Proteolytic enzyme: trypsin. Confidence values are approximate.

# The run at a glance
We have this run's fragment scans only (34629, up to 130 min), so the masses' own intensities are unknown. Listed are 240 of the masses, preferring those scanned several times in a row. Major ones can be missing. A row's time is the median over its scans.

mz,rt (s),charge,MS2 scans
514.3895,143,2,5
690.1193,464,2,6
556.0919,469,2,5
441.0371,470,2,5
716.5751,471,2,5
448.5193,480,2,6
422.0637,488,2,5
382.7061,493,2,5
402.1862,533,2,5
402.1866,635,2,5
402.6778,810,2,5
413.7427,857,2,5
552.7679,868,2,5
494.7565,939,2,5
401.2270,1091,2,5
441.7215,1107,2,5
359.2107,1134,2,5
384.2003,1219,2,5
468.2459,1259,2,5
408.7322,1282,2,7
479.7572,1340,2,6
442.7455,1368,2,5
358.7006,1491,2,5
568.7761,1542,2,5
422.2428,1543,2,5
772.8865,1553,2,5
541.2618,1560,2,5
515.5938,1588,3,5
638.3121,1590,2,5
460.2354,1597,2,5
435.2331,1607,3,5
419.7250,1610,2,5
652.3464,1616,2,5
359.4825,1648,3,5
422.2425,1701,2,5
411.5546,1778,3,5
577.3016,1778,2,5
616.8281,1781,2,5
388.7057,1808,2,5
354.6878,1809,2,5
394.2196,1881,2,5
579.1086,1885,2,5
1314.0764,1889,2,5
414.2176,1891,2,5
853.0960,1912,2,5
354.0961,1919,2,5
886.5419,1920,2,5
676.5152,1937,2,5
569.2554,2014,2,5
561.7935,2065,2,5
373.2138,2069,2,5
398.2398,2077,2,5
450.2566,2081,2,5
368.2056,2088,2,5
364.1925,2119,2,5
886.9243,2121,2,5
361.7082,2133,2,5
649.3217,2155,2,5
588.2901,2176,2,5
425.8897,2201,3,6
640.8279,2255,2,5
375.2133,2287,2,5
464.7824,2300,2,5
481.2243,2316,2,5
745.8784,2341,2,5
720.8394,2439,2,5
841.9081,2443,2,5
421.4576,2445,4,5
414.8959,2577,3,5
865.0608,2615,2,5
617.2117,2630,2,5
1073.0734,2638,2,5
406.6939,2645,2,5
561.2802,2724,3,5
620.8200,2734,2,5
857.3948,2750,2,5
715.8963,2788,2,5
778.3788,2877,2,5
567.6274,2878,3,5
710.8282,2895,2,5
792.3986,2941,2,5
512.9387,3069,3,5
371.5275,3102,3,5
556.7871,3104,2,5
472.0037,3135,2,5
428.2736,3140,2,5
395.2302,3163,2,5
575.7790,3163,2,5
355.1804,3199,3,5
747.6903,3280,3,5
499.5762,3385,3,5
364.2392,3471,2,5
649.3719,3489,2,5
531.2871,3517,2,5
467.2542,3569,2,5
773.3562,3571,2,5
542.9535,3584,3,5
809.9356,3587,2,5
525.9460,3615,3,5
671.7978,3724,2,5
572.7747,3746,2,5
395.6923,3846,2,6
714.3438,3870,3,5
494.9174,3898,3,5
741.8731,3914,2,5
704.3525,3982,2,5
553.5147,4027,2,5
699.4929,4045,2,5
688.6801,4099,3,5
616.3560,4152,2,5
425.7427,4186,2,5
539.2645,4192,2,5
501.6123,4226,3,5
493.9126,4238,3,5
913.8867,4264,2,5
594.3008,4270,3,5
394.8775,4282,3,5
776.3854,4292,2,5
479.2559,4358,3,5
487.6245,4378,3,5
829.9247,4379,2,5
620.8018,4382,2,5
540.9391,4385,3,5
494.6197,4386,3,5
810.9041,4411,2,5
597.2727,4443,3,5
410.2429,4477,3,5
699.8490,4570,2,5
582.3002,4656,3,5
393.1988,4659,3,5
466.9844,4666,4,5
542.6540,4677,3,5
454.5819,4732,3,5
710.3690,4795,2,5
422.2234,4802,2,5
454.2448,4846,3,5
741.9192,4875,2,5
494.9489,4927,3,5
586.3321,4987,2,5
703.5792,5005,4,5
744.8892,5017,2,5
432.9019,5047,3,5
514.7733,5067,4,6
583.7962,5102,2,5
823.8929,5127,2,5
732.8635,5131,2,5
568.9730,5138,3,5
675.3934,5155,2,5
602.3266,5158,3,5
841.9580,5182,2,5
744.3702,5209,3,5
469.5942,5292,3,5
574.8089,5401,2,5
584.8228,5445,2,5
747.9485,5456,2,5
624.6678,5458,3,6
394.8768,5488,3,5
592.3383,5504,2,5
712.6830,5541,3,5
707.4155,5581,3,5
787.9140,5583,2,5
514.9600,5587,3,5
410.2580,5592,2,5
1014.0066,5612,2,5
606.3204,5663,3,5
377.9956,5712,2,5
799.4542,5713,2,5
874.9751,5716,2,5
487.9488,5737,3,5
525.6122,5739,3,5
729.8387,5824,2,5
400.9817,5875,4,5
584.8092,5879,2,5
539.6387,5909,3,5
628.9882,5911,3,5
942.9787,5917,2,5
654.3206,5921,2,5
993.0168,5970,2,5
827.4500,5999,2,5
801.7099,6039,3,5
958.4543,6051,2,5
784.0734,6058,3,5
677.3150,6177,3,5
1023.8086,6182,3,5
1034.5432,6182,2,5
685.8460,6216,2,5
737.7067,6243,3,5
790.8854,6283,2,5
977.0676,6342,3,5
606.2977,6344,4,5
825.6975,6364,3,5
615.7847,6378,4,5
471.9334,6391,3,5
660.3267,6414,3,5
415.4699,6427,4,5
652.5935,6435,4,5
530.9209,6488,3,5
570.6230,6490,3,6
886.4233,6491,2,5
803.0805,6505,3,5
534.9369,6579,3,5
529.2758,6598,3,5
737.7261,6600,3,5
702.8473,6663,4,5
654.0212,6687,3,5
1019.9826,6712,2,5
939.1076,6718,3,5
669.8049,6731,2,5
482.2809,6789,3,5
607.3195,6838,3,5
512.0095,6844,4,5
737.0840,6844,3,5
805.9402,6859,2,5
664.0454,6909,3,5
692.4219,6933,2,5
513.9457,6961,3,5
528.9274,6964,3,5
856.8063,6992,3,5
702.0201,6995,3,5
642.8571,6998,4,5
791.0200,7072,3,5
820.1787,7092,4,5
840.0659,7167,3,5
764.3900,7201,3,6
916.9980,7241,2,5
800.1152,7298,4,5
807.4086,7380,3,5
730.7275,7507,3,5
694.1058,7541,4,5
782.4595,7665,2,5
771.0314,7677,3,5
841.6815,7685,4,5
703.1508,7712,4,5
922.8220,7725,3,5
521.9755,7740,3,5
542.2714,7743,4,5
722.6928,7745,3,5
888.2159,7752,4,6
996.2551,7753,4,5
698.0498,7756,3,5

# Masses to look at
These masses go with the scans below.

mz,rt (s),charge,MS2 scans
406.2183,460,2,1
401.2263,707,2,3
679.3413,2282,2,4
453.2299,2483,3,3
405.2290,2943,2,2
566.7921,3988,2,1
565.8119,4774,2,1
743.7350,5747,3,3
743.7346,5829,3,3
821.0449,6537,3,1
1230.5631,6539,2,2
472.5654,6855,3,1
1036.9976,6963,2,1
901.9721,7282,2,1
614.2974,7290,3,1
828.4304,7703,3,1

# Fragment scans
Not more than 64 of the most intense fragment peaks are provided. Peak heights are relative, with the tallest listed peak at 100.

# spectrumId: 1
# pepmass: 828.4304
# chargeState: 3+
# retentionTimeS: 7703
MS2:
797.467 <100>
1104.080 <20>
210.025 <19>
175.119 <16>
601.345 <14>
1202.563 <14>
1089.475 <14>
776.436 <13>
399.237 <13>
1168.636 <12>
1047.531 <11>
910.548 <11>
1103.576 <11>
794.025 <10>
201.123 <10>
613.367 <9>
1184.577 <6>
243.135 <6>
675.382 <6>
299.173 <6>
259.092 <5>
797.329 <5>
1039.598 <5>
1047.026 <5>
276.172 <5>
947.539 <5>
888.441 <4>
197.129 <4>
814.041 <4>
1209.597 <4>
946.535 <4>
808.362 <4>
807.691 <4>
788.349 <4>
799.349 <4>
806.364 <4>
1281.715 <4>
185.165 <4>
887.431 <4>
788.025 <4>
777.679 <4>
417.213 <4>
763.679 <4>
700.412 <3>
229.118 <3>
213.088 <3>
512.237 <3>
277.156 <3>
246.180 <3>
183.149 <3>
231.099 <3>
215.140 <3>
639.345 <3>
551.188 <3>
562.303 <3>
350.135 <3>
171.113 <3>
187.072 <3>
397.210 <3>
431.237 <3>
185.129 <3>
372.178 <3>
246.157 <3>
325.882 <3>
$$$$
Potential peptides:
#1 EYGLEVDPDALIEELPVGLQQR - 70%
#2 EYGLEVDPDAIIEELPVGLQQR - 25%
Explained peaks under the best match:
m/z 171.113: int GL
m/z 175.119: y1
m/z 185.129: int AL
m/z 187.072: int DA
m/z 197.129: int PV
m/z 201.123: int EV-CO
m/z 213.088: int DP
m/z 215.140: int LE-CO
m/z 229.118: int EV
m/z 231.099: int EE-CO
m/z 243.135: int LE
m/z 259.092: int EE
m/z 299.173: int GLQ
m/z 350.135: b3
m/z 372.178: int IEE
m/z 397.210: int PDAL
m/z 399.237: y7++
m/z 431.237: y3
m/z 601.345: y5
m/z 700.412: y6
m/z 788.349: b7-H2O
m/z 797.467: y7
m/z 806.364: b7
m/z 910.548: y8
m/z 1039.598: y9
m/z 1089.475: b10
m/z 1168.636: y10
m/z 1202.563: b11
m/z 1281.715: y11

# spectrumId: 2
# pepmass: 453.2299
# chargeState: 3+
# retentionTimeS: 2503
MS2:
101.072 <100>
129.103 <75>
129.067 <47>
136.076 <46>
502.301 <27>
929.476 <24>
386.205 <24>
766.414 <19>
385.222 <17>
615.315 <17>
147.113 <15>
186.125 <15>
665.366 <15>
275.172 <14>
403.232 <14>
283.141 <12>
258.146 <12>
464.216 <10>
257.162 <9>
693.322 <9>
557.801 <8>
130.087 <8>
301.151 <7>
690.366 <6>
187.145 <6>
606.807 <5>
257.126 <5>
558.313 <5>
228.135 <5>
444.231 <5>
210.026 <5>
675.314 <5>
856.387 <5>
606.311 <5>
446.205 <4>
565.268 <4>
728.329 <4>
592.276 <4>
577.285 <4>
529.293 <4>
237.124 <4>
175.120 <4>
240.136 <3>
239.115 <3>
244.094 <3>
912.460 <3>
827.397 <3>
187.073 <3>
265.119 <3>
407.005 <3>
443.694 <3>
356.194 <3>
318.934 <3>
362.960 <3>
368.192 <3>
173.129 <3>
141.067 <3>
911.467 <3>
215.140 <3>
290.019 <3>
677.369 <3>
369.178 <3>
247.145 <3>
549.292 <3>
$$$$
Potential peptides:
#1 GADGKYTYVQQK - 99%
Explained peaks:
m/z 101.072: a2
m/z 129.067: b2
m/z 129.103: y1-H2O
m/z 130.087: y1-NH3
m/z 136.076: immonium Y
m/z 147.113: y1
m/z 186.125: int GK
m/z 187.073: int AD
m/z 228.135: int VQ
m/z 237.124: int YT-CO
m/z 244.094: b3
m/z 257.126: int QQ
m/z 257.162: y2-H2O
m/z 258.146: y2-NH3
m/z 265.119: int YT
m/z 275.172: y2
m/z 301.151: int DGK
m/z 356.194: int VQQ
m/z 385.222: y3-H2O
m/z 386.205: y3-NH3
m/z 403.232: y3
m/z 464.216: int DGKY
m/z 502.301: y4
m/z 529.293: y8++
m/z 549.292: y9-NH3++
m/z 557.801: y9++
m/z 592.276: b6
m/z 606.311: y10-H2O++
m/z 606.807: y10-NH3++
m/z 615.315: y10++
m/z 665.366: y5
m/z 675.314: b7-H2O
m/z 693.322: b7
m/z 766.414: y6
m/z 856.387: b8
m/z 911.467: y7-H2O
m/z 929.476: y7

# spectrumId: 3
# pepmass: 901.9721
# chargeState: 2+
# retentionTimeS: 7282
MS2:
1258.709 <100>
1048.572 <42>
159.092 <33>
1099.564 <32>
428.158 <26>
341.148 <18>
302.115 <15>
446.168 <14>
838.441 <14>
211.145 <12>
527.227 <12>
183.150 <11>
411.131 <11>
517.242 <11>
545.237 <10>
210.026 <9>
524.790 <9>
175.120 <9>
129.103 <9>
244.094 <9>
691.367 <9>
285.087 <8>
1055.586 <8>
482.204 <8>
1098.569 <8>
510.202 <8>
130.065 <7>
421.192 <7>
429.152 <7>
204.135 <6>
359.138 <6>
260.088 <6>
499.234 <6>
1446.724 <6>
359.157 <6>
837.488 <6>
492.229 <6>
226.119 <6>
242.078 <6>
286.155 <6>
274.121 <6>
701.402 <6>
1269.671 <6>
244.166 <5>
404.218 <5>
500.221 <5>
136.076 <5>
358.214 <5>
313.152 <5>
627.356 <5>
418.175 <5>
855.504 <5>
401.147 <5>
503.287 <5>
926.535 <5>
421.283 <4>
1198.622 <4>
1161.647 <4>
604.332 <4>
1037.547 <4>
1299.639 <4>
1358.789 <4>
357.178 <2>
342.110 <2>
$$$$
Potential peptides:
#1 WDGSVPLPIFSTVAEGK - 99%
Explained peaks:
m/z 129.103: y1-H2O
m/z 159.092: immonium W
m/z 183.150: int PL-CO
m/z 204.135: y2
m/z 211.145: int PL
m/z 242.078: int DGS-H2O
m/z 260.088: int DGS
m/z 274.121: a2
m/z 302.115: b2
m/z 357.178: int VAEG
m/z 358.214: int PIF
m/z 359.138: b3
m/z 359.157: int DGSV
m/z 404.218: y4
m/z 418.175: a4
m/z 421.283: int PLPI
m/z 428.158: b4-H2O
m/z 446.168: b4
m/z 503.287: y5
m/z 517.242: a5
m/z 524.790: y10++
m/z 527.227: b5-H2O
m/z 545.237: b5
m/z 604.332: y6
m/z 691.367: y7
m/z 838.441: y8
m/z 1048.572: y10
m/z 1161.647: y11
m/z 1258.709: y12

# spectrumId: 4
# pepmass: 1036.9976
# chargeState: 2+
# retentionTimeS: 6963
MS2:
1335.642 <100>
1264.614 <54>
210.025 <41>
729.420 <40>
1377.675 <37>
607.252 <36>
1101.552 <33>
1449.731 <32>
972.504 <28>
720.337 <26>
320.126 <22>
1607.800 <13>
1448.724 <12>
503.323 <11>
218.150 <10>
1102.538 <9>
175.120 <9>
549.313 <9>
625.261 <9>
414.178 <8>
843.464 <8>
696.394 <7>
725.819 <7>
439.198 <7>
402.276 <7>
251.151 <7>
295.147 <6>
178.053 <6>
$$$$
Potential peptides:
#1 GDFFGTIAYEENPETALAK - 99%
Explained peaks:
m/z 218.150: y2
m/z 295.147: int FF
m/z 320.126: b3
m/z 402.276: y4
m/z 503.323: y5
m/z 607.252: b6-H2O
m/z 625.261: b6
m/z 720.337: b7-H2O
m/z 729.420: y7
m/z 843.464: y8
m/z 972.504: y9
m/z 1101.552: y10
m/z 1264.614: y11
m/z 1335.642: y12
m/z 1448.724: y13

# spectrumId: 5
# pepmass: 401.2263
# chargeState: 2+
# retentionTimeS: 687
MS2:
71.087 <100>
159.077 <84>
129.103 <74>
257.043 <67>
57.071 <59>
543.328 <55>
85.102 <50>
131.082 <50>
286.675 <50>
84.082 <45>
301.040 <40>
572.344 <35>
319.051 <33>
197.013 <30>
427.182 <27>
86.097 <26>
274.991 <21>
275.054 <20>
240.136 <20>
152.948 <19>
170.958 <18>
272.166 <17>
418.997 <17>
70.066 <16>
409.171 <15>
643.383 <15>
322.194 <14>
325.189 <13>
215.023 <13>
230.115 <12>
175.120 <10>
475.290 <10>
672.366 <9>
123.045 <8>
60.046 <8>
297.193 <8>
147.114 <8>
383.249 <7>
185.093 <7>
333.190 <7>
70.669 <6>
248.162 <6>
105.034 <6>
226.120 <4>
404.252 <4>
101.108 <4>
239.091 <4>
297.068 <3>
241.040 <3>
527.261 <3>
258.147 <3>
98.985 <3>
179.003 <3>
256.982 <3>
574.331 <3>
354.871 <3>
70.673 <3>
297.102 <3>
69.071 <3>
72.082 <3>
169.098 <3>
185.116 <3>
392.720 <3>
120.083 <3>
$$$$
Potential peptides:
#1 SAAPAGVTK - 99%
Explained peaks:
m/z 60.046: a1
m/z 70.066: immonium P
m/z 72.082: immonium V
m/z 84.082: immonium K-NH3
m/z 101.108: immonium K
m/z 129.103: y1-H2O
m/z 131.082: a2
m/z 147.114: y1
m/z 159.077: b2
m/z 226.120: int PAG
m/z 230.115: b3
m/z 240.136: int AAP
m/z 248.162: y2
m/z 258.147: int GVT
m/z 286.675: y6++
m/z 322.194: y7++
m/z 325.189: int PAGV
m/z 392.720: precursor-NH3++
m/z 404.252: y4
m/z 475.290: y5
m/z 572.344: y6
m/z 643.383: y7

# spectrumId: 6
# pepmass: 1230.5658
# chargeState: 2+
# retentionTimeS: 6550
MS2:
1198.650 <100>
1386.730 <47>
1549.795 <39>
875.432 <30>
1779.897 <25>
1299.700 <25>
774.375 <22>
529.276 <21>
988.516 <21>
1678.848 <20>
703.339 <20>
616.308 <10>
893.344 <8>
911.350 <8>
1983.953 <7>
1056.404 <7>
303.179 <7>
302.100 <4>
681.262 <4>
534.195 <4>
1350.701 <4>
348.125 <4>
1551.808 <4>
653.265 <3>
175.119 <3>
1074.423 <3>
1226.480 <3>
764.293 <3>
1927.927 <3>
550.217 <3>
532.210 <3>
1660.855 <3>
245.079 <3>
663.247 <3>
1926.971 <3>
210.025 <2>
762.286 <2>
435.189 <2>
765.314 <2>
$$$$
Potential peptides:
#1 MTDEGFTEYSTPILTASSPEGAR - 99%
Explained peaks:
m/z 175.119: y1
m/z 245.079: int DE
m/z 302.100: int DEG
m/z 303.179: y3
m/z 348.125: b3
m/z 435.189: int EGFT
m/z 529.276: y5
m/z 534.195: b5
m/z 616.308: y6
m/z 653.265: a6
m/z 663.247: b6-H2O
m/z 681.262: b6
m/z 703.339: y7
m/z 764.293: b7-H2O
m/z 774.375: y8
m/z 875.432: y9
m/z 893.344: b8-H2O
m/z 911.350: b8
m/z 988.516: y10
m/z 1056.404: b9-H2O
m/z 1074.423: b9
m/z 1198.650: y12
m/z 1299.700: y13
m/z 1386.730: y14
m/z 1549.795: y15
m/z 1660.855: y16-H2O
m/z 1678.848: y16
m/z 1779.897: y17
m/z 1926.971: y18
m/z 1983.953: y19

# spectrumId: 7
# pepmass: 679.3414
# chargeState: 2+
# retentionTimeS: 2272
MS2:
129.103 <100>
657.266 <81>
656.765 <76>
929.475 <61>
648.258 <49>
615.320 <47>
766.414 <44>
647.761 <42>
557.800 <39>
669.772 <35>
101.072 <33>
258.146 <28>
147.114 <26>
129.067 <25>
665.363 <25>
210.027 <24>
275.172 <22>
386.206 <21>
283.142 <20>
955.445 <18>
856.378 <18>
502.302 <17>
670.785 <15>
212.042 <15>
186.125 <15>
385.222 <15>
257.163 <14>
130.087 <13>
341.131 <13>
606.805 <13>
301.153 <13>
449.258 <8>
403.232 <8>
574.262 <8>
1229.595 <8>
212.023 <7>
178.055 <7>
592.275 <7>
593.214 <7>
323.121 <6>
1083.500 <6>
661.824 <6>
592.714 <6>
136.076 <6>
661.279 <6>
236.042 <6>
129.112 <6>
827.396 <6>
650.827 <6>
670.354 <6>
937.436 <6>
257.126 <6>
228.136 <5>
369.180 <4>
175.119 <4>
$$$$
The same neutral mass as scan 2, in a different charge state, but 4 min earlier. The peaks in common include scan 2's y2, y3, y4, y5, y6, y7, y9++ and y10++.
Potential peptides:
#1 GADGKYTYVQQK - 99%
Explained peaks:
m/z 101.072: a2
m/z 129.067: b2
m/z 129.103: y1-H2O
m/z 130.087: y1-NH3
m/z 136.076: immonium Y
m/z 147.114: y1
m/z 186.125: int GK
m/z 228.136: int VQ
m/z 257.126: int QQ
m/z 257.163: y2-H2O
m/z 258.146: y2-NH3
m/z 275.172: y2
m/z 301.153: int DGK
m/z 385.222: y3-H2O
m/z 386.206: y3-NH3
m/z 403.232: y3
m/z 502.302: y4
m/z 557.800: y9++
m/z 574.262: b6-H2O
m/z 592.275: b6
m/z 606.805: y10-NH3++
m/z 615.320: y10++
m/z 650.827: y11++
m/z 665.363: y5
m/z 766.414: y6
m/z 856.378: b8
m/z 929.475: y7
m/z 937.436: b9-H2O
m/z 955.445: b9
m/z 1083.500: b10
m/z 1229.595: y10

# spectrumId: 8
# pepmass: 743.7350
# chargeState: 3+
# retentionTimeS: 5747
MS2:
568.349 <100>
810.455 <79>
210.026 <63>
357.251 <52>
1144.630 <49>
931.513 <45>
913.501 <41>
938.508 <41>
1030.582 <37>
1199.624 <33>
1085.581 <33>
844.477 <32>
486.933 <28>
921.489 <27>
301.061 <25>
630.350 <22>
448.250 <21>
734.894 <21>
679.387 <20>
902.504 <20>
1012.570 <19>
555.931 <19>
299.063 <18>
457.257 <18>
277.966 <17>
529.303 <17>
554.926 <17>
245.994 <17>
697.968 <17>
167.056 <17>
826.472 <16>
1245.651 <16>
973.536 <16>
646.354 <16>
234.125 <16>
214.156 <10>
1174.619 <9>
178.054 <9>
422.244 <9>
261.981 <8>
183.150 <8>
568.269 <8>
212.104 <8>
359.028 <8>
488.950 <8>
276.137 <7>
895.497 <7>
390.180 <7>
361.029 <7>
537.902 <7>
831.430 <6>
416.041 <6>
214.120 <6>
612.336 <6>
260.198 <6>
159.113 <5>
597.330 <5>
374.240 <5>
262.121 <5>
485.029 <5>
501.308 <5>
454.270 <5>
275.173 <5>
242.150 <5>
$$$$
Potential peptides:
#1 KGTELTLTSVNFQNQPNPIK - 99%
Explained peaks:
m/z 212.104: int PN
m/z 214.120: int VN
m/z 234.125: int NF-CO
m/z 260.198: y2
m/z 262.121: int NF
m/z 276.137: int FQ
m/z 357.251: y3
m/z 390.180: int NFQ
m/z 422.244: int PNPI
m/z 454.270: y4-NH3
m/z 457.257: b9-H2O++
m/z 501.308: a5
m/z 529.303: b5
m/z 568.349: y5
m/z 612.336: b6-H2O
m/z 630.350: b6
m/z 646.354: b12++
m/z 679.387: y6-NH3
m/z 734.894: y13-H2O++
m/z 810.455: y7
m/z 826.472: b8-H2O
m/z 831.430: b15++
m/z 844.477: b8
m/z 913.501: b9-H2O
m/z 921.489: y8-NH3
m/z 931.513: b9
m/z 938.508: y8
m/z 1012.570: b10-H2O
m/z 1030.582: b10
m/z 1085.581: y9
m/z 1144.630: b11
m/z 1199.624: y10

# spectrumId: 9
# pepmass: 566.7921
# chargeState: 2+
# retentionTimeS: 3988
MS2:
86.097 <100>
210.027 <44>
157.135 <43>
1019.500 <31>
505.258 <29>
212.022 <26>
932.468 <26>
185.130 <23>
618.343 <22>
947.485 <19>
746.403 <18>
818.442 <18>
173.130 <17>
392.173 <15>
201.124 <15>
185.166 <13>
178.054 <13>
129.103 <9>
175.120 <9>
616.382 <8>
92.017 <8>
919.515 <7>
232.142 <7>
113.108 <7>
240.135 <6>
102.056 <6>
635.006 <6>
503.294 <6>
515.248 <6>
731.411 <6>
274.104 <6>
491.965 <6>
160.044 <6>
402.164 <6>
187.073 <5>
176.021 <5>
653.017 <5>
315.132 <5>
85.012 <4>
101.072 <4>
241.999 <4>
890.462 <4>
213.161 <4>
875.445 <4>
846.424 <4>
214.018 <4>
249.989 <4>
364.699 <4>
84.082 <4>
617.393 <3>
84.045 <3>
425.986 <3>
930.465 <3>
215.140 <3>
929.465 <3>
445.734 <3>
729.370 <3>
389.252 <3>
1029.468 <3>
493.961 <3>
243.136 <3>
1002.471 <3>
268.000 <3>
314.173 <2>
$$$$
Potential peptides:
#1 ISGEQILC(cam)GR - 99%
Explained peaks:
m/z 84.045: immonium E-H2O
m/z 86.097: immonium L/I
m/z 101.072: immonium Q
m/z 102.056: immonium E
m/z 173.130: a2
m/z 175.120: y1
m/z 187.073: int GE
m/z 201.124: b2
m/z 232.142: y2
m/z 240.135: b3-H2O
m/z 274.104: int SGE
m/z 315.132: int GEQ
m/z 392.173: y3
m/z 402.164: int SGEQ
m/z 505.258: y4
m/z 515.248: b5
m/z 618.343: y5
m/z 729.370: y6-NH3
m/z 746.403: y6
m/z 875.445: y7
m/z 932.468: y8
m/z 1002.471: y9-NH3
m/z 1019.500: y9
Probably mixed in: ALESDLNTIR (2+), giving b2 185.130, b3 314.173, y3 389.252, y4 503.294, y5 616.382, y6 731.411, y7 818.442, y8 947.485

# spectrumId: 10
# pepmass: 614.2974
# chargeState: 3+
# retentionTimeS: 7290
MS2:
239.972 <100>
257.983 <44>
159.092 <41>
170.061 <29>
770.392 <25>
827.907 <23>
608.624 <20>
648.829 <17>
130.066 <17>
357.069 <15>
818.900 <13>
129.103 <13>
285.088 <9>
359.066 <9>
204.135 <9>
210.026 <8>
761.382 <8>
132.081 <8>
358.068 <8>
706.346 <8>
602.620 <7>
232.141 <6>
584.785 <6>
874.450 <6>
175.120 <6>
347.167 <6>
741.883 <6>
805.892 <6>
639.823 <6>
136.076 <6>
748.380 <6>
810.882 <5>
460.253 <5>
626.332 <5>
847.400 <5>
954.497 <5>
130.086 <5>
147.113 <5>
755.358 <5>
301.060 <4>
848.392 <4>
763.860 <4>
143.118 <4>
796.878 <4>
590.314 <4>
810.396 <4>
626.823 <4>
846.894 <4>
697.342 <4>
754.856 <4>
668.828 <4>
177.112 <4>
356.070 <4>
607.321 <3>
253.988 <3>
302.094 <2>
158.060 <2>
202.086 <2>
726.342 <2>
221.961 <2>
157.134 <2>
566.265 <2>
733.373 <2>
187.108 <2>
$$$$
Potential peptides:
#1 WDGSVPLPIFSTVAEGK, carrying a calcium ion in place of two protons (+37.947 Da) at an undetermined site - 40%
Explained peaks:
m/z 129.103: y1-H2O
m/z 130.086: y1-NH3
m/z 147.113: y1
m/z 159.092: immonium W
m/z 187.108: y2-NH3
m/z 204.135: y2
m/z 608.624: precursor-NH3+++
m/z 639.823: y12-H2O++
m/z 648.829: y12++
m/z 733.373: y14-NH3++
m/z 741.883: y14++
m/z 761.382: y15-H2O++
m/z 770.392: y15++
m/z 818.900: y16-H2O++
m/z 827.907: y16++

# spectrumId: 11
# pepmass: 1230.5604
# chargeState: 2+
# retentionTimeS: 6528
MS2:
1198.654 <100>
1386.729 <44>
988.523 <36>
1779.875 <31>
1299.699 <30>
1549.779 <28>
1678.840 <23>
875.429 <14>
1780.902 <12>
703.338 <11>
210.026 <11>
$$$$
The same precursor as scan 6 and at about the same time. Recurring here: that scan's y9, y10, y12, y13, y14, y15, y16 and y17.
Potential peptides:
#1 MTDEGFTEYSTPILTASSPEGAR - 90%
Explained peaks:
m/z 703.338: y7
m/z 875.429: y9
m/z 988.523: y10
m/z 1198.654: y12
m/z 1299.699: y13
m/z 1386.729: y14
m/z 1549.779: y15
m/z 1678.840: y16
m/z 1779.875: y17

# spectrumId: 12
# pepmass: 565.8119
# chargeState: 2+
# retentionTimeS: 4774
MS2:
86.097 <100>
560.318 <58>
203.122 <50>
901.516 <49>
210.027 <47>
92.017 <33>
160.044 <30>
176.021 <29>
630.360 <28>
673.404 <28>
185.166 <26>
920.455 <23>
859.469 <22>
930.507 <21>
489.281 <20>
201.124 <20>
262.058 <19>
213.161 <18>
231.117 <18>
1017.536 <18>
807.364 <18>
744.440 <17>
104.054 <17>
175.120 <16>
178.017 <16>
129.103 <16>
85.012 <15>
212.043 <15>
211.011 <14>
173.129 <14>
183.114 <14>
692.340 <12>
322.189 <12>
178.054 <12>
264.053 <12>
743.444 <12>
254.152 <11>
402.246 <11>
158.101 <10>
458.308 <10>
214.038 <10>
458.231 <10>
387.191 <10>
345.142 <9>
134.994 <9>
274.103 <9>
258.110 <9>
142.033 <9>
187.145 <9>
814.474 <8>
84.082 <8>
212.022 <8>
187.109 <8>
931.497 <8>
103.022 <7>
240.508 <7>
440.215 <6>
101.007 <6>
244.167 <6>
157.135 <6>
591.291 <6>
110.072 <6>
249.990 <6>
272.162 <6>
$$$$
Potential peptides:
#1 LSADAIASGLGR - 99%
Explained peaks:
m/z 86.097: immonium L/I
m/z 173.129: a2
m/z 175.120: y1
m/z 183.114: b2-H2O
m/z 201.124: b2
m/z 244.167: a3
m/z 254.152: b3-H2O
m/z 258.110: int ADA
m/z 272.162: b3
m/z 274.103: int SAD
m/z 345.142: int SADA
m/z 387.191: b4
m/z 402.246: y4
m/z 440.215: b5-H2O
m/z 458.231: b5
m/z 489.281: y5
m/z 560.318: y6
m/z 673.404: y7
m/z 744.440: y8
m/z 859.469: y9
m/z 930.507: y10
m/z 1017.536: y11
Probably mixed in: MVSAIGDVALR (2+), giving b2 231.117, y4 458.308, y6 630.360, y7 743.444, y9 901.516

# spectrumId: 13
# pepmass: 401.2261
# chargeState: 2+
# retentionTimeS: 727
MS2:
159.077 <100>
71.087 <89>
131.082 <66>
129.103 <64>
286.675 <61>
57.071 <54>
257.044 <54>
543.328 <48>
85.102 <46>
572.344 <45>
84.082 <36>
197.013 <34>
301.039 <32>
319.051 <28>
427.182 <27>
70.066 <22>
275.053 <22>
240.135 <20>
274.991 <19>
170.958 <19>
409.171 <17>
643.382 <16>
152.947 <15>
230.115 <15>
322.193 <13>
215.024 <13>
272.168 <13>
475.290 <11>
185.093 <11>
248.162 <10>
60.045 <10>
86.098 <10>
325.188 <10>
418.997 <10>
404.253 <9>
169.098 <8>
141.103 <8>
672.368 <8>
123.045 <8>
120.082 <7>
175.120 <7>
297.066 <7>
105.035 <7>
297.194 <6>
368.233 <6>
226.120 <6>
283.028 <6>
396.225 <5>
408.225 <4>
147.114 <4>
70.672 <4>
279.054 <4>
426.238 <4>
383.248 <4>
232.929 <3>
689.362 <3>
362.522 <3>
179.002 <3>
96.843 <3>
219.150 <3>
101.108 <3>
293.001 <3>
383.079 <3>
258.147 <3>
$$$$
The same precursor as scan 5. Shared peaks include that scan's y1, y2, y4, y5, y6, y6++, y7 and y7++.
Potential peptides:
#1 SAAPAGVTK - 99%
Explained peaks:
m/z 60.045: a1
m/z 70.066: immonium P
m/z 84.082: immonium K-NH3
m/z 101.108: immonium K
m/z 129.103: y1-H2O
m/z 131.082: a2
m/z 147.114: y1
m/z 159.077: b2
m/z 226.120: int PAG
m/z 230.115: b3
m/z 240.135: int AAP
m/z 248.162: y2
m/z 258.147: int GVT
m/z 286.675: y6++
m/z 322.193: y7++
m/z 325.188: int PAGV
m/z 404.253: y4
m/z 426.238: int PAGVT
m/z 475.290: y5
m/z 572.344: y6
m/z 643.382: y7

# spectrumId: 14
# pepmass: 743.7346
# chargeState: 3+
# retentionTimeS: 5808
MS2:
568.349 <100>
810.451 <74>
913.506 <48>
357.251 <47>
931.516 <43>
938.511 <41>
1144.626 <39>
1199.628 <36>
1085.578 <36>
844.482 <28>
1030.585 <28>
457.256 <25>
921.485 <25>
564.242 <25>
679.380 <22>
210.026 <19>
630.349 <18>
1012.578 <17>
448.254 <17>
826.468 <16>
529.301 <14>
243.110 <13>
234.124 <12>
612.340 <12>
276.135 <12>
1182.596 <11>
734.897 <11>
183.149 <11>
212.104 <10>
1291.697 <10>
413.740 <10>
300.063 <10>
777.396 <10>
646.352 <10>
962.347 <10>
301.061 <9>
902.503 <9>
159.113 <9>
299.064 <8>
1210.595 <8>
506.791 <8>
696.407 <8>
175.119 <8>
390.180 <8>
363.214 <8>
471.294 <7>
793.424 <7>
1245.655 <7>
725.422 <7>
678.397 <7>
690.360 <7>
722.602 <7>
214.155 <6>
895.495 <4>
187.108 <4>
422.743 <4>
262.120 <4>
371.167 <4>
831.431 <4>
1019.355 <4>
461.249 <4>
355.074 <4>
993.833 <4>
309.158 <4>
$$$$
Same precursor as scan 8. Shared peaks include that scan's b12++, b15++, y3, y5, y7, y8, y9 and y10.
Potential peptides:
#1 KGTELTLTSVNFQNQPNPIK - 99%
Explained peaks:
m/z 159.113: int SV-CO
m/z 187.108: int SV
m/z 212.104: int PN
m/z 234.124: int NF-CO
m/z 243.110: int QN
m/z 262.120: int NF
m/z 276.135: int FQ
m/z 309.158: int PNP
m/z 357.251: y3
m/z 363.214: b7-H2O++
m/z 371.167: int QNQ
m/z 390.180: int NFQ
m/z 413.740: b8-H2O++
m/z 422.743: b8++
m/z 457.256: b9-H2O++
m/z 461.249: y8-NH3++
m/z 471.294: y4
m/z 506.791: b10-H2O++
m/z 529.301: b5
m/z 568.349: y5
m/z 612.340: b6-H2O
m/z 630.349: b6
m/z 646.352: b12++
m/z 679.380: y6-NH3
m/z 696.407: y6
m/z 725.422: b7-H2O
m/z 793.424: y7-NH3
m/z 810.451: y7
m/z 826.468: b8-H2O
m/z 831.431: b15++
m/z 844.482: b8
m/z 913.506: b9-H2O
m/z 921.485: y8-NH3
m/z 931.516: b9
m/z 938.511: y8
m/z 1012.578: b10-H2O
m/z 1030.585: b10
m/z 1085.578: y9
m/z 1144.626: b11
m/z 1182.596: y10-NH3
m/z 1199.628: y10
m/z 1291.697: b12

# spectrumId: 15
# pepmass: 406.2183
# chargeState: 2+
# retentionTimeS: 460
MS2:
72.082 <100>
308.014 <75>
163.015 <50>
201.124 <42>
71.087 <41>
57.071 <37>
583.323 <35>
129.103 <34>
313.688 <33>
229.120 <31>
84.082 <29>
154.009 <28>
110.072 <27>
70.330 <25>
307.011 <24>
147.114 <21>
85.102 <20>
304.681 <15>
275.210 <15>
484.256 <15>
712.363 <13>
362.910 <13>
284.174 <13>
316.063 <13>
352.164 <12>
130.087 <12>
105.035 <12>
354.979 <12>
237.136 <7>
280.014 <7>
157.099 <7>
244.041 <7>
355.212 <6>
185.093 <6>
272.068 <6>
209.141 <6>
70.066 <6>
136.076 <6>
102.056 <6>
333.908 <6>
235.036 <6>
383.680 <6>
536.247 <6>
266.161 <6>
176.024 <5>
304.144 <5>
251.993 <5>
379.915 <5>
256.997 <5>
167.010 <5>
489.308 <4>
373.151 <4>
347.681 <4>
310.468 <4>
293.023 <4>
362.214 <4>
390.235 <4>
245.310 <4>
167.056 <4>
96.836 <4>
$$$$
Potential peptides:
#1 VEVEAHK - 99%
Explained peaks:
m/z 72.082: immonium V
m/z 84.082: immonium K-NH3
m/z 102.056: immonium E
m/z 110.072: immonium H
m/z 129.103: y1-H2O
m/z 130.087: y1-NH3
m/z 147.114: y1
m/z 201.124: a2
m/z 229.120: b2
m/z 266.161: y2-H2O
m/z 284.174: y2
m/z 347.681: y6-H2O++
m/z 355.212: y3
m/z 484.256: y4
m/z 583.323: y5
m/z 712.363: y6

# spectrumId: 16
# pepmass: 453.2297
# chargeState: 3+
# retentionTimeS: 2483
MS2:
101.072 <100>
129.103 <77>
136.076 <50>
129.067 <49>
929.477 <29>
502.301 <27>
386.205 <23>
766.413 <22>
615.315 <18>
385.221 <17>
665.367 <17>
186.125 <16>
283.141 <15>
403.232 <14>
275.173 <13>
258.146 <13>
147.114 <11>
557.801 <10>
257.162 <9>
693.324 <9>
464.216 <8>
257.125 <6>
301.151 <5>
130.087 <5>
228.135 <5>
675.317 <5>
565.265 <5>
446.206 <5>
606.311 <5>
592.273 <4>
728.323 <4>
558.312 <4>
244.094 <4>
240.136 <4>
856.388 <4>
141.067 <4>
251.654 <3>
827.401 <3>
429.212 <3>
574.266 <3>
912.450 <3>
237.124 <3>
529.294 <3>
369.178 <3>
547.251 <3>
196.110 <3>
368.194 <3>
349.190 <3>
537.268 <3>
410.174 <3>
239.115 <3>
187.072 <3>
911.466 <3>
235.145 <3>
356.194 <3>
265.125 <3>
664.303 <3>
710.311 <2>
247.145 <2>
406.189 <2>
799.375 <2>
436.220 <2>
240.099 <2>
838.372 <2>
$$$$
The same precursor as scan 2 and at about the same time. Recurring here: that scan's y3, y4, y5, y6, y7, y8++, y9++ and y10++.
Potential peptides:
#1 GADGKYTYVQQK - 99%
Explained peaks:
m/z 101.072: a2
m/z 129.067: b2
m/z 129.103: y1-H2O
m/z 130.087: y1-NH3
m/z 136.076: immonium Y
m/z 147.114: y1
m/z 186.125: int GK
m/z 187.072: int AD
m/z 228.135: int VQ
m/z 244.094: b3
m/z 251.654: y4++
m/z 257.125: int QQ
m/z 257.162: y2-H2O
m/z 258.146: y2-NH3
m/z 275.173: y2
m/z 301.151: int DGK
m/z 349.190: int GKY
m/z 356.194: int VQQ
m/z 385.221: y3-H2O
m/z 386.205: y3-NH3
m/z 403.232: y3
m/z 429.212: b5
m/z 464.216: int DGKY
m/z 502.301: y4
m/z 529.294: y8++
m/z 557.801: y9++
m/z 574.266: b6-H2O
m/z 592.273: b6
m/z 606.311: y10-H2O++
m/z 615.315: y10++
m/z 665.367: y5
m/z 675.317: b7-H2O
m/z 693.324: b7
m/z 766.413: y6
m/z 838.372: b8-H2O
m/z 856.388: b8
m/z 911.466: y7-H2O
m/z 912.450: y7-NH3
m/z 929.477: y7

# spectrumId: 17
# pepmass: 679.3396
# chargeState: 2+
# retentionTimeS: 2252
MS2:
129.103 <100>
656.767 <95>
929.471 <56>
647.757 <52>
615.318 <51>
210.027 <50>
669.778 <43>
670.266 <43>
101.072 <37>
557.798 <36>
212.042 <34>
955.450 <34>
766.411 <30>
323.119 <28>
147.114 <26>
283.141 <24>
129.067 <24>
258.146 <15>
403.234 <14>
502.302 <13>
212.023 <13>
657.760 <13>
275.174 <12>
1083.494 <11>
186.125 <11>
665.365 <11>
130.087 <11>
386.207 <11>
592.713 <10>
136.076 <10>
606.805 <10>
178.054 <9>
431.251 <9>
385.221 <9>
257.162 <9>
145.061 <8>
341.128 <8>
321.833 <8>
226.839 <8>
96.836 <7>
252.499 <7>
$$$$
The same neutral mass as scan 16, in a different charge state, but 4 min earlier. The peaks in common include that scan's y2, y3, y4, y5, y6, y7, y9++ and y10++.
Potential peptides:
#1 GADGKYTYVQQK - 99%
Explained peaks:
m/z 101.072: a2
m/z 129.067: b2
m/z 129.103: y1-H2O
m/z 130.087: y1-NH3
m/z 136.076: immonium Y
m/z 147.114: y1
m/z 186.125: int GK
m/z 257.162: y2-H2O
m/z 258.146: y2-NH3
m/z 275.174: y2
m/z 385.221: y3-H2O
m/z 386.207: y3-NH3
m/z 403.234: y3
m/z 502.302: y4
m/z 557.798: y9++
m/z 606.805: y10-NH3++
m/z 615.318: y10++
m/z 665.365: y5
m/z 766.411: y6
m/z 929.471: y7
m/z 955.450: b9
m/z 1083.494: b10

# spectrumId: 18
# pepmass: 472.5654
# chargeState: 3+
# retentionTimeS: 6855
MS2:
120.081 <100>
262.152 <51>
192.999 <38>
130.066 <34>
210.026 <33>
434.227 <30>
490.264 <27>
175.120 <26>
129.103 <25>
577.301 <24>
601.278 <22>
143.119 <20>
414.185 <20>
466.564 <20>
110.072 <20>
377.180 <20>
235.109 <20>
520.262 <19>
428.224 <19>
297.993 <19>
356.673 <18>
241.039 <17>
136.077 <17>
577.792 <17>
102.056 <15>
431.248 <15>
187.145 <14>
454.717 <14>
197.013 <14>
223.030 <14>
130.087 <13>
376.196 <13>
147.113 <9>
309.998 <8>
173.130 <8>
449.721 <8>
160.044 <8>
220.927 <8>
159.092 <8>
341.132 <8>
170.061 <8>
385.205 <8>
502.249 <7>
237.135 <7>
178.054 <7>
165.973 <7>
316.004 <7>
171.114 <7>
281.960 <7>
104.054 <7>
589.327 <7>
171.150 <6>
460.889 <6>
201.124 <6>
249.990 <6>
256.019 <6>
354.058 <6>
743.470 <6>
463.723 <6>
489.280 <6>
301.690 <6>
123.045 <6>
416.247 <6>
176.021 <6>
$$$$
Potential peptides: no confident match

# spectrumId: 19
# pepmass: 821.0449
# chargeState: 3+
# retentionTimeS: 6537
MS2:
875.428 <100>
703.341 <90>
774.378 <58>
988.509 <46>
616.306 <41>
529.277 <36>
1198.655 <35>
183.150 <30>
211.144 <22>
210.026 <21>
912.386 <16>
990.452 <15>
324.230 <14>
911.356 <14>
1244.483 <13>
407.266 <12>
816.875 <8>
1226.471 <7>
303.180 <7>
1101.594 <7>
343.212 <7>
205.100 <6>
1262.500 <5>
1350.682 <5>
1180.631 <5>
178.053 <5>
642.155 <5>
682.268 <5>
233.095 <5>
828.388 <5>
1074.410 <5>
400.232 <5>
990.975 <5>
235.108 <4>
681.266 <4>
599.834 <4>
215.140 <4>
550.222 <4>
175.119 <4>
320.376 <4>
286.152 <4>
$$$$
Potential peptides:
#1 MTDEGFTEYSTPILTASSPEGAR at M+1 - 99%
Explained peaks:
m/z 175.119: y1
m/z 183.150: int PI-CO
m/z 205.100: a2
m/z 211.144: int PI
m/z 215.140: int LT
m/z 233.095: b2
m/z 286.152: y3-NH3
m/z 303.180: y3
m/z 324.230: int PIL
m/z 529.277: y5
m/z 599.834: y12++
m/z 616.306: y6
m/z 681.266: b6
m/z 682.268: b6 M+1
m/z 703.341: y7
m/z 774.378: y8
m/z 875.428: y9
m/z 911.356: b8
m/z 988.509: y10
m/z 1074.410: b9
m/z 1101.594: y11
m/z 1180.631: y12-H2O
m/z 1198.655: y12
m/z 1244.483: b11-H2O
m/z 1262.500: b11

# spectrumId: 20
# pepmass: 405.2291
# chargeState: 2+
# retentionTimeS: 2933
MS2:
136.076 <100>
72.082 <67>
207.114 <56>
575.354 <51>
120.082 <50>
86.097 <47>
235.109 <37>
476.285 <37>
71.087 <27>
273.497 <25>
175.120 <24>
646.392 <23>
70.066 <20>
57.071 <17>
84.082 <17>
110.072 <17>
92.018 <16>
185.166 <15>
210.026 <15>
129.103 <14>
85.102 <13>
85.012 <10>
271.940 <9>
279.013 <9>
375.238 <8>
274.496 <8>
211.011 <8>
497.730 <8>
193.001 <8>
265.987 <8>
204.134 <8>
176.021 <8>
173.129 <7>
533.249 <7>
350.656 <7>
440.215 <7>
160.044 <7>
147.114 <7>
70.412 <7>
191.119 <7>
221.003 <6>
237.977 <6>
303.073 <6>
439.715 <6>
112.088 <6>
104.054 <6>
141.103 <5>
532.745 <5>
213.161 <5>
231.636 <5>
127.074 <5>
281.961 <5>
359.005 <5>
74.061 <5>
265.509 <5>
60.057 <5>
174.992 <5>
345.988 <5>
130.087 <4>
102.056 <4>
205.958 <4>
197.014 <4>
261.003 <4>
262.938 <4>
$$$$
Potential peptides:
#1 YAVTLSR - 98%
Explained peaks:
m/z 72.082: immonium V
m/z 74.061: immonium T
m/z 86.097: immonium L/I
m/z 112.088: immonium R-NH3
m/z 136.076: immonium Y
m/z 175.120: y1
m/z 207.114: a2
m/z 235.109: b2
m/z 375.238: y3
m/z 476.285: y4
m/z 575.354: y5
m/z 646.392: y6

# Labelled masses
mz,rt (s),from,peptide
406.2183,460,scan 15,VEVEAHK
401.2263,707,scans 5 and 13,SAAPAGVTK
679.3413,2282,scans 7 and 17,GADGKYTYVQQK
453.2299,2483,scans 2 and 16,GADGKYTYVQQK
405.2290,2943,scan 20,YAVTLSR
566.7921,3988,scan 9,ISGEQILC(cam)GR
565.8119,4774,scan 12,LSADAIASGLGR
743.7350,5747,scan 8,KGTELTLTSVNFQNQPNPIK
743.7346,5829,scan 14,KGTELTLTSVNFQNQPNPIK
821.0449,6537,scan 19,MTDEGFTEYSTPILTASSPEGAR at M+1
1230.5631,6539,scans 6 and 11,MTDEGFTEYSTPILTASSPEGAR
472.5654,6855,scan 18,unlabelled
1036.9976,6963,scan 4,GDFFGTIAYEENPETALAK
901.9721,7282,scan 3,WDGSVPLPIFSTVAEGK
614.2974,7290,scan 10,WDGSVPLPIFSTVAEGK + a calcium ion in place of two protons (+37.947 Da) (site open) (only a guess)
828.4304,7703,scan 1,EYGLEVDPDALIEELPVGLQQR (I or L uncertain)